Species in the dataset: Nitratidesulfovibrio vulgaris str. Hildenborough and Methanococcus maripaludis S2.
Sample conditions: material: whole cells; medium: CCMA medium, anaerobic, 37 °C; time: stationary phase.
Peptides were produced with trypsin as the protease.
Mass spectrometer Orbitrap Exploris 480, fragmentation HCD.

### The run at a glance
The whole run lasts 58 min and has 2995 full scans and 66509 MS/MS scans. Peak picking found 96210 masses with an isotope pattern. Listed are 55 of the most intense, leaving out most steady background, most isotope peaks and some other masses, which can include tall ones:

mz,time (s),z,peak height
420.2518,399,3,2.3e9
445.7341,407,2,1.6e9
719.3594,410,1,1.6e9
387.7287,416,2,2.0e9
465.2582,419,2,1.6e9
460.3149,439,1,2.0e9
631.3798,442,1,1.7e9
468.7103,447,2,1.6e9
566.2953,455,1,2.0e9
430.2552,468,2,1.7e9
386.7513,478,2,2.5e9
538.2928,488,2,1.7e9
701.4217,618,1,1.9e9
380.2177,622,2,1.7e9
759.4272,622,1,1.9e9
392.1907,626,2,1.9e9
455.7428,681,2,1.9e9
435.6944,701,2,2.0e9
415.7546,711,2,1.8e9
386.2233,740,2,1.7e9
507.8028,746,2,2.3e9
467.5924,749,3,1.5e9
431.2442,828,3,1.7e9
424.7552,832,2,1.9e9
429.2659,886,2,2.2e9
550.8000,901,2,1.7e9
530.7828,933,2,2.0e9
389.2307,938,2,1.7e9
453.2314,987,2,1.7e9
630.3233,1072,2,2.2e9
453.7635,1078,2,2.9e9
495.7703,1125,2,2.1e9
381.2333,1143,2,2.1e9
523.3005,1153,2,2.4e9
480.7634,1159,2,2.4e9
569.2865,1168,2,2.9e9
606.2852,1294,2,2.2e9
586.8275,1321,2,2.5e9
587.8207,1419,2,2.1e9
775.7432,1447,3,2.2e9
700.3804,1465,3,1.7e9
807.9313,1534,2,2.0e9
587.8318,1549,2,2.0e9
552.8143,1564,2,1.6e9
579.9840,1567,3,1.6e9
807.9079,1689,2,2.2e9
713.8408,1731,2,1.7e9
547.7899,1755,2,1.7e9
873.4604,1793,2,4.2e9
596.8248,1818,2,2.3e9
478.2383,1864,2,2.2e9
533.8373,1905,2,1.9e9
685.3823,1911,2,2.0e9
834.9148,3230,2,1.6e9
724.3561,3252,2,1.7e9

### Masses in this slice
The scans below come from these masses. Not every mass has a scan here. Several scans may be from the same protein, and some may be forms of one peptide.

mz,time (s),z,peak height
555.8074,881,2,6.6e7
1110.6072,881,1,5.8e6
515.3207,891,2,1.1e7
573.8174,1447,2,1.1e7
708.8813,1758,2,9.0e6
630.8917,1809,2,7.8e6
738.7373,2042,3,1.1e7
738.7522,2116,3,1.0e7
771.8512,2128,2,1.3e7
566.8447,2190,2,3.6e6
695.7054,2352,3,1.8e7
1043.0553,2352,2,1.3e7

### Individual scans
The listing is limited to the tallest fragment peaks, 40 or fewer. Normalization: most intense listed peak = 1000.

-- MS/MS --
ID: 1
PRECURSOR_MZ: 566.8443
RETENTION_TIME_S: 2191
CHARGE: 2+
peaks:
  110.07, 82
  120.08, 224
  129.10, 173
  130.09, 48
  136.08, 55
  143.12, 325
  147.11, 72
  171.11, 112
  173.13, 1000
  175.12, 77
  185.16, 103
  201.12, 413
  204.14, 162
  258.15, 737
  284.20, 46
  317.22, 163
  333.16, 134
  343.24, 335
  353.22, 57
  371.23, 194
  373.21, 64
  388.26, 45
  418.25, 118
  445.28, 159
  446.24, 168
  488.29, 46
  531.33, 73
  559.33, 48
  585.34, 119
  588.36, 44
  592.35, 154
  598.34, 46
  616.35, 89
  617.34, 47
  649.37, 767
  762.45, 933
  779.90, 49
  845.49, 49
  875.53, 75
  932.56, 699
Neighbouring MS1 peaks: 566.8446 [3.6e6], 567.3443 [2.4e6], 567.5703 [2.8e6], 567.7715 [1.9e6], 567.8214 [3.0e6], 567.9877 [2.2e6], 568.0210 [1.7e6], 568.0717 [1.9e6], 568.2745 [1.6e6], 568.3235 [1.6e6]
Candidates, best first:
  SLGIIGFGAIGK (0.99)
Source protein: 2-hydroxyacid dehydrogenase, D-isomer specific (MMP0870, Q6LYW5, Methanococcus maripaludis)
Peak assignments: y1 = 147.11; y2 = 204.14; y3 = 317.22; y4 = 388.26; y5 = 445.28; y6 = 592.35; y7 = 649.37; y8 = 762.45; y10 = 932.56; b2 = 201.12; b3 = 258.15; b4 = 371.23; y1-H2O = 129.10; y1-NH3 = 130.09; b4-H2O = 353.22; a2 = 173.13; a4 = 343.24; int LG-CO = 143.12; int LG = 171.11; int LGI = 284.20; int GFGA = 333.16; imm(F) = 120.08

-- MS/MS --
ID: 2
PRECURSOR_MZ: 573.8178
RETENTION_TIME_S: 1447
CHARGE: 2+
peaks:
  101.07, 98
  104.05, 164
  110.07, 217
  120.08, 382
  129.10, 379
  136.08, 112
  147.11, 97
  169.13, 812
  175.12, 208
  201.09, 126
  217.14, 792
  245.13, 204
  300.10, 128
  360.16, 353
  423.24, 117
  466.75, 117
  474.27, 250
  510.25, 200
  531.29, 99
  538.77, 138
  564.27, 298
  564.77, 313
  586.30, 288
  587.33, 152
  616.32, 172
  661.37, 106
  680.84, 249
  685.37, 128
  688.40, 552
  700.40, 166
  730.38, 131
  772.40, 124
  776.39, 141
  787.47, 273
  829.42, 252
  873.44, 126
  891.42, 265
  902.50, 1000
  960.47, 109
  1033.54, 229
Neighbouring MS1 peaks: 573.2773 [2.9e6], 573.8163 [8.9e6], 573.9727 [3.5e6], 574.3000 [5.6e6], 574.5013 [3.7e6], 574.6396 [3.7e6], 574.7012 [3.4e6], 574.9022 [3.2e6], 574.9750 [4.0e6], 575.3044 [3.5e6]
Candidates, best first:
  LMDVTINNVK (0.99)
Source protein: 2-hydroxyacid dehydrogenase, D-isomer specific (MMP0870, Q6LYW5, Methanococcus maripaludis)
Peak assignments: y1 = 147.11; y4 = 474.27; y6 = 688.40; y7 = 787.47; y8 = 902.50; y9 = 1033.54; b2 = 245.13; b3 = 360.16; y1-H2O = 129.10; a2 = 217.14; imm(M) = 104.05

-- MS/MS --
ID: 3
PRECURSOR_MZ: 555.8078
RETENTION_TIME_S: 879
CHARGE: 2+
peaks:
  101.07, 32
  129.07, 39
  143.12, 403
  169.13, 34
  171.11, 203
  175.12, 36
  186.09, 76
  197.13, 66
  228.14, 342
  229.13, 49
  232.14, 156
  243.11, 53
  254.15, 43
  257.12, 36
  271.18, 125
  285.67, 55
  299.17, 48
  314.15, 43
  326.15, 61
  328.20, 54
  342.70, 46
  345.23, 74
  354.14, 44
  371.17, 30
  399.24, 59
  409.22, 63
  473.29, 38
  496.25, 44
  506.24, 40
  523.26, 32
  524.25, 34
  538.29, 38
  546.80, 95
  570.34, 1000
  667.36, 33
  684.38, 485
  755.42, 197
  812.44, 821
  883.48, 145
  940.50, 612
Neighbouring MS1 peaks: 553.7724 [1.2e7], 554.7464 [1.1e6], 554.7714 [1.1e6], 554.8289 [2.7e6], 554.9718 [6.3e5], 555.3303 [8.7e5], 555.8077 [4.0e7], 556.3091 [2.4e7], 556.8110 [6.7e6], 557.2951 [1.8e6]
Candidates, best first:
  GLGAGANPQIGR (0.99)
Source protein: Cell division protein FtsZ (ftsZ, Q728V3, Nitratidesulfovibrio vulgaris)
Peak assignments: y1 = 175.12; y2 = 232.14; y3 = 345.23; y4 = 473.29; y5 = 570.34; y6 = 684.38; y6^2 = 342.70; y7 = 755.42; y8 = 812.44; y9 = 883.48; y10 = 940.50; b2 = 171.11; b3 = 228.14; b4 = 299.17; y3-NH3 = 328.20; y6-NH3 = 667.36; b6-H2O = 409.22; b7-H2O = 523.26; b7-NH3 = 524.25; a2 = 143.12; a4 = 271.18; prec-H2O^2 = 546.80; int GA = 129.07; int AN = 186.09; int GAN = 243.11; int GAGA = 257.12; int AGAN = 314.15; imm(Q) = 101.07

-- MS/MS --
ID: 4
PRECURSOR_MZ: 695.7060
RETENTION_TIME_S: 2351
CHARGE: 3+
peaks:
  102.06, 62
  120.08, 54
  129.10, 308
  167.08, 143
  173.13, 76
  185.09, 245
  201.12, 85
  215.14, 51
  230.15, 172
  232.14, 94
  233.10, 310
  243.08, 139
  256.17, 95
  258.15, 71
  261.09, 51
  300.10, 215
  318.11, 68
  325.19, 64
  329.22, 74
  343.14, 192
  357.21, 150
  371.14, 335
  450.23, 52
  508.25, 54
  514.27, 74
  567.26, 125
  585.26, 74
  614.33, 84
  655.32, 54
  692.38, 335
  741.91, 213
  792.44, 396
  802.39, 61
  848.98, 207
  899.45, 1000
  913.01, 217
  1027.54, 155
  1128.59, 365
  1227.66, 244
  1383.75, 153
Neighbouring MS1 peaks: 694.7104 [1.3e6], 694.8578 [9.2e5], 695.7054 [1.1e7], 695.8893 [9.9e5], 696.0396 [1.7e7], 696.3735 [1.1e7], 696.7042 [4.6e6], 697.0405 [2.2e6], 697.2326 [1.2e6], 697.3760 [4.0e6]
Candidates, best first:
  EMGALTVGVVTKPFFFEGR (0.99)
Source protein: Cell division protein FtsZ (ftsZ, Q728V3, Nitratidesulfovibrio vulgaris)
Peak assignments: y2 = 232.14; y4 = 508.25; y5 = 655.32; y6 = 802.39; y7 = 899.45; y7^2 = 450.23; y8 = 1027.54; y8^2 = 514.27; y9 = 1128.59; y10 = 1227.66; y10^2 = 614.33; y12 = 1383.75; y12^2 = 692.38; y13^2 = 741.91; y14^2 = 792.44; y15^2 = 848.98; y17^2 = 913.01; b2 = 261.09; b3 = 318.11; b2-H2O = 243.08; b3-H2O = 300.10; b4-H2O = 371.14; a1 = 102.06; a2 = 233.10; int TV-CO = 173.13; int TV = 201.12; int LT = 215.14; int TK = 230.15; int VGV = 256.17; int TVG = 258.15; int VTK = 329.22; int TVGV = 357.21; imm(F) = 120.08

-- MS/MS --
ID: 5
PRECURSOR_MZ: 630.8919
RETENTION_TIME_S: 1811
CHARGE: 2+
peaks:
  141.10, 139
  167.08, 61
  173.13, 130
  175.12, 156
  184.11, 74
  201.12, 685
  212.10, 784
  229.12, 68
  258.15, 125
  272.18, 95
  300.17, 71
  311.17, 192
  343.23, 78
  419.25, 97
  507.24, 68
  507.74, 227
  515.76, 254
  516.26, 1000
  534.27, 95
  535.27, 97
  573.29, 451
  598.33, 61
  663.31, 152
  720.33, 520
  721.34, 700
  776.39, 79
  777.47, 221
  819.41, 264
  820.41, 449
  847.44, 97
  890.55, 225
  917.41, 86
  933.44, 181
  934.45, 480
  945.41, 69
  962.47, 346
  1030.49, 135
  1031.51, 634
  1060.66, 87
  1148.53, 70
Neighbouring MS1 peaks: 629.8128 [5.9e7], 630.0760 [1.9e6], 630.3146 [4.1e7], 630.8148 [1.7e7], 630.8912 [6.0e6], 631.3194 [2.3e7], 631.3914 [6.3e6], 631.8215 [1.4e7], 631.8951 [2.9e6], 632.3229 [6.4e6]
Compared with scan 1, this peptide measures about 128.10 Da heavier. Recurring here: scan 1's b2 and b3. Shifted by that mass: scan 1's y7 to 777.47 (y8 here), y8 to 890.55 (y9 here), y10 to 1060.66 (y11 here).
Candidates, best first:
  SLGIIGFGAIGKK (0.90)
Source protein: 2-hydroxyacid dehydrogenase, D-isomer specific (MMP0870, Q6LYW5, Methanococcus maripaludis)
Peak assignments: y8 = 777.47; y9 = 890.55; y11 = 1060.66; b2 = 201.12; b3 = 258.15; a2 = 173.13
Likely co-fragmented peptide: DIPNVGEDMLR, 2+, precursor 629.81. Ions: y1 = 175.12; b2 = 229.12; y3 = 419.25; y4 = 534.27; y6 = 720.33; y7 = 819.41

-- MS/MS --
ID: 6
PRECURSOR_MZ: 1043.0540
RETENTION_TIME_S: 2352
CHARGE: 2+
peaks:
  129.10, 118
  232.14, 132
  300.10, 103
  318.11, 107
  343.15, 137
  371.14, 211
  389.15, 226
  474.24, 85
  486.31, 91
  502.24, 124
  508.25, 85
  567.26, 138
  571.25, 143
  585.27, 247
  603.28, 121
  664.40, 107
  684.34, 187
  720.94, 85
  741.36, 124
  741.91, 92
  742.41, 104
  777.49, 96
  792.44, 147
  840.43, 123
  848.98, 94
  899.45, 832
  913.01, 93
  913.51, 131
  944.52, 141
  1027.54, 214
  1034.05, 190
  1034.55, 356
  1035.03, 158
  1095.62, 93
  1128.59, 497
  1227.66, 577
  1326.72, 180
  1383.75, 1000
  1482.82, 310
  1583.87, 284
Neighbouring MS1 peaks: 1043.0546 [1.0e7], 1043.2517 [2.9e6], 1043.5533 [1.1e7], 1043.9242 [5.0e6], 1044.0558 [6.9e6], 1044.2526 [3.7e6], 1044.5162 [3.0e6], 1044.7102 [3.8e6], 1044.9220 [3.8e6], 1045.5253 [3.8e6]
Same neutral mass as scan 4, in a different charge state and at about the same time. The peaks in common include that scan's y8, y9, y10, y12, y13^2, y14^2, y15^2 and y17^2.
Candidates, best first:
  EMGALTVGVVTKPFFFEGR (0.99)
Source protein: Cell division protein FtsZ (ftsZ, Q728V3, Nitratidesulfovibrio vulgaris)
Peak assignments: y2 = 232.14; y4 = 508.25; y7 = 899.45; y8 = 1027.54; y9 = 1128.59; y10 = 1227.66; y11 = 1326.72; y12 = 1383.75; y13 = 1482.82; y13^2 = 741.91; y14 = 1583.87; y14^2 = 792.44; y15^2 = 848.98; y17^2 = 913.01; b3 = 318.11; b4 = 389.15; b5 = 502.24; b6 = 603.28; b3-H2O = 300.10; b4-H2O = 371.14; b6-H2O = 585.27; b7-H2O = 684.34; b8-H2O = 741.36; b9-H2O = 840.43; a5 = 474.24; prec-H2O^2 = 1034.05; prec-NH3^2 = 1034.55; y13^2 M+1 = 742.41; y17^2 M+1 = 913.51

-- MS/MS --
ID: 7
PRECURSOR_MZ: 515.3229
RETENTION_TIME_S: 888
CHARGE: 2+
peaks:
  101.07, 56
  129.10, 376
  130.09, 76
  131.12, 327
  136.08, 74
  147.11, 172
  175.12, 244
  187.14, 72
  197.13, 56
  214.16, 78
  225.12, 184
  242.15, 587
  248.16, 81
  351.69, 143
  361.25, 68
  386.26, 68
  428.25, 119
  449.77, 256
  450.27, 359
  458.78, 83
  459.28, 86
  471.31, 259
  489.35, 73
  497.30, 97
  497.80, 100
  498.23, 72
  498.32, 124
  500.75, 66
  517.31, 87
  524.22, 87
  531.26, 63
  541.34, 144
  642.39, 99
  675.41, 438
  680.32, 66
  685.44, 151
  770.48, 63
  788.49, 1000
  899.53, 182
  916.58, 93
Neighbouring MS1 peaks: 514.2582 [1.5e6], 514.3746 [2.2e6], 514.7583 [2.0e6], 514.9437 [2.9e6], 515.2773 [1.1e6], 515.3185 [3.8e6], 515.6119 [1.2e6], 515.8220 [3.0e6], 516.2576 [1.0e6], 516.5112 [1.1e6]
Candidates, best first:
  IQLGEKLTK (0.99)
Source protein: Cell division protein FtsZ (ftsZ, Q728V3, Nitratidesulfovibrio vulgaris)
Peak assignments: y1 = 147.11; y2 = 248.16; y3 = 361.25; y4 = 489.35; y6 = 675.41; y7 = 788.49; y8^2 = 458.78; b2 = 242.15; y1-H2O = 129.10; y1-NH3 = 130.09; y7-H2O = 770.48; y8-NH3 = 899.53; y8-H2O^2 = 449.77; y8-NH3^2 = 450.27; b2-NH3 = 225.12; a2 = 214.16; int LGEK = 428.25; imm(Q) = 101.07; y8^2 M+1 = 459.28

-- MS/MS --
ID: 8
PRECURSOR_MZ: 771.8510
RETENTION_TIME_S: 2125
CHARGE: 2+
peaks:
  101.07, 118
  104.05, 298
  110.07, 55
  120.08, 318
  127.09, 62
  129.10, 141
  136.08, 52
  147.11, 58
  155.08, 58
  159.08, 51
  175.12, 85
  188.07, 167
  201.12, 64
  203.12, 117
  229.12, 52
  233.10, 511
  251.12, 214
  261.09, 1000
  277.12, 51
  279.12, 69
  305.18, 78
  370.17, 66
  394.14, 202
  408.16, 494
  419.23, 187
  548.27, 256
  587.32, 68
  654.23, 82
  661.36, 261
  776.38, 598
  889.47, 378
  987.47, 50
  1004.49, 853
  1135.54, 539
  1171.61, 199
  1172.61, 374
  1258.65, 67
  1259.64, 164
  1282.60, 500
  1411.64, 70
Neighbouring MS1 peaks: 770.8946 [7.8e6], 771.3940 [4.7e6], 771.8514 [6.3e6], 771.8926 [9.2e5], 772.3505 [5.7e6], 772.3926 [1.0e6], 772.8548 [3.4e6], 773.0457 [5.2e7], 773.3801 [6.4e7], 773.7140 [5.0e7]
Candidates, best first:
  MEFMDIDIENSAK (0.99)
Source protein: Cell division protein FtsZ (ftsZ, Q728V3, Nitratidesulfovibrio vulgaris)
Peak assignments: y1 = 147.11; y3 = 305.18; y4 = 419.23; y5 = 548.27; y6 = 661.36; y7 = 776.38; y8 = 889.47; y9 = 1004.49; y10 = 1135.54; y11 = 1282.60; y12 = 1411.64; b2 = 261.09; b3 = 408.16; b5 = 654.23; y1-H2O = 129.10; y2-NH3 = 201.12; y9-NH3 = 987.47; a2 = 233.10; int SA = 159.08; int DI = 229.12; int FM-CO = 251.12; int EF = 277.12; int FM = 279.12; int FMD = 394.14; imm(M) = 104.05; imm(F) = 120.08

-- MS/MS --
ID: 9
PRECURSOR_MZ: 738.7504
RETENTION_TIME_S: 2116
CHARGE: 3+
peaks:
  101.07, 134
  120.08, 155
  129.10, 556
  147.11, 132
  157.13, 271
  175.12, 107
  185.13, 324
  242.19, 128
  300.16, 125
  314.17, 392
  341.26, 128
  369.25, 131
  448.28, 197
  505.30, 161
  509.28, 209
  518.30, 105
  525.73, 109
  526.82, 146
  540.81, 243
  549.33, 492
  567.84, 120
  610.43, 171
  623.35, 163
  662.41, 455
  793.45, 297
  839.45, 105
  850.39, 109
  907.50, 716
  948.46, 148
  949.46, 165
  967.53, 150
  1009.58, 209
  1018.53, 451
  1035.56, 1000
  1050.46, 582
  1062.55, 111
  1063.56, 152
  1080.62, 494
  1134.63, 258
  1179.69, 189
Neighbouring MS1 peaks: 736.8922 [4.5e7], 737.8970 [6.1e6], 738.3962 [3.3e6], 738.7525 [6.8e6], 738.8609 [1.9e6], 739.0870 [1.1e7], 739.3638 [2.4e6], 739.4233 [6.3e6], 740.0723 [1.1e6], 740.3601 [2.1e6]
Candidates, best first:
  IKVIGVGGGGGNAVQNMITSTLK (0.99)
Source protein: Cell division protein FtsZ (ftsZ, Q728V3, Nitratidesulfovibrio vulgaris)
Peak assignments: y1 = 147.11; y4 = 448.28; y5 = 549.33; y6 = 662.41; y7 = 793.45; y8 = 907.50; y9 = 1035.56; y10 = 1134.63; b2 = 242.19; b3 = 341.26; b6 = 610.43; b12 = 1009.58; b12^2 = 505.30; b13 = 1080.62; b13^2 = 540.81; b14 = 1179.69; y1-H2O = 129.10; y9-NH3 = 1018.53; y9-H2O^2 = 509.28; int VIGV = 369.25; imm(Q) = 101.07

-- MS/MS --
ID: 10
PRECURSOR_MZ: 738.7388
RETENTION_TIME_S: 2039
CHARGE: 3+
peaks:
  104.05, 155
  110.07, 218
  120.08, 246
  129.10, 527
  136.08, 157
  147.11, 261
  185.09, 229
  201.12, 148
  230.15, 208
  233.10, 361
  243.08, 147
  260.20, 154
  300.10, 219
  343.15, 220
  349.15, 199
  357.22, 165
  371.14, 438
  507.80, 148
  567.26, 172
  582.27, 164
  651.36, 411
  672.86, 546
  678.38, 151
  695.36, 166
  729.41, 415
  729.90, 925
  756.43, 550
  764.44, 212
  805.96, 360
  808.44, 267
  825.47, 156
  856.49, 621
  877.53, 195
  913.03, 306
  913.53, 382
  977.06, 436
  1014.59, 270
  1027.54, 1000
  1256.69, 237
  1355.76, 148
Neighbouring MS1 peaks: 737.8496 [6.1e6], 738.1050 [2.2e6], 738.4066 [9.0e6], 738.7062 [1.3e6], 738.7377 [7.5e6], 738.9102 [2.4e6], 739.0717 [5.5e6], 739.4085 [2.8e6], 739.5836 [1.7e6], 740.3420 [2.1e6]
Candidates, best first:
  EMGALTVGVVTKPFFFEGRK via the M+1 peak (0.90)
Source protein: Cell division protein FtsZ (ftsZ, Q728V3, Nitratidesulfovibrio vulgaris)
Peak assignments: y1 = 147.11; y8 = 1027.54; y10 = 1256.69; y11 = 1355.76; y11^2 = 678.38; y13^2 = 756.43; y14^2 = 805.96; y15^2 = 856.49; y16^2 = 913.03; y18^2 = 977.06; y1-H2O = 129.10; b2-H2O = 243.08; b3-H2O = 300.10; b4-H2O = 371.14; a2 = 233.10; int TV = 201.12; int TK = 230.15; int TVGV = 357.22; imm(M) = 104.05; imm(F) = 120.08; y16^2 M+1 = 913.53

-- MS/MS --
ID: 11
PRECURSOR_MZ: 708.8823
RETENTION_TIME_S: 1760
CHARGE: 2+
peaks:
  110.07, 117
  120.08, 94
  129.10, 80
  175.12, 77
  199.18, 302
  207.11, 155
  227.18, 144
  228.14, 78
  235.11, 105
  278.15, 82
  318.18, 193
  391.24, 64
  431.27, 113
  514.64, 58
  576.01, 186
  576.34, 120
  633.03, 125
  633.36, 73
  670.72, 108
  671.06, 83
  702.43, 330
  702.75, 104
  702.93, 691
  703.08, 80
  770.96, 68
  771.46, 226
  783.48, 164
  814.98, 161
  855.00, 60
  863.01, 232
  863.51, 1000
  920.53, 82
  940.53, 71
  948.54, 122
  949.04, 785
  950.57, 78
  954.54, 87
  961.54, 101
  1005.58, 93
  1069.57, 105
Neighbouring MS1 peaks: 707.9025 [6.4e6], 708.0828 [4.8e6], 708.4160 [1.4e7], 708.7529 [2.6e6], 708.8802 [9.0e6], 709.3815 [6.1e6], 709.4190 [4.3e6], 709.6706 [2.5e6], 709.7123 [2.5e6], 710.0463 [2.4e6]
Candidates, best first:
  SFIDGNPINVVNK (0.90)
Source protein: 2-hydroxyacid dehydrogenase, D-isomer specific (MMP0870, Q6LYW5, Methanococcus maripaludis)
Peak assignments: y7 = 783.48; y9 = 954.54; y10 = 1069.57; b2 = 235.11; y1-H2O = 129.10; a2 = 207.11; imm(F) = 120.08

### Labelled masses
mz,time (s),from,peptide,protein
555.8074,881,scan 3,GLGAGANPQIGR,ftsZ
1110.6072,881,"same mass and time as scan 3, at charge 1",GLGAGANPQIGR,ftsZ
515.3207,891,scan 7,IQLGEKLTK,ftsZ
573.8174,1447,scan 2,LMDVTINNVK,"2-hydroxyacid dehydrogenase, D-isomer specific (Q6LYW5)"
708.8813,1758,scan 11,SFIDGNPINVVNK,"2-hydroxyacid dehydrogenase, D-isomer specific (Q6LYW5)"
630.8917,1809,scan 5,SLGIIGFGAIGKK,"2-hydroxyacid dehydrogenase, D-isomer specific (Q6LYW5)"
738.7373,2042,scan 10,EMGALTVGVVTKPFFFEGRK via the M+1 peak,ftsZ
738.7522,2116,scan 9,IKVIGVGGGGGNAVQNMITSTLK,ftsZ
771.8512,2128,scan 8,MEFMDIDIENSAK,ftsZ
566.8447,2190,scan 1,SLGIIGFGAIGK,"2-hydroxyacid dehydrogenase, D-isomer specific (Q6LYW5)"
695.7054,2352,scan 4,EMGALTVGVVTKPFFFEGR,ftsZ
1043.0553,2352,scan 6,EMGALTVGVVTKPFFFEGR,ftsZ

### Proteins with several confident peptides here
- Scans 1, 2, 5 and 11: 4 peptides of 2-hydroxyacid dehydrogenase, D-isomer specific (MMP0870, Q6LYW5, Methanococcus maripaludis). These scans cover residues 149-161 and 296-318 of its 318 residues.
- Scans 3, 4, 6, 7, 8, 9 and 10: 6 peptides of Cell division protein FtsZ (ftsZ, Q728V3, Nitratidesulfovibrio vulgaris). These scans cover residues 1-36, 59-79 and 123-142 of its 449 residues.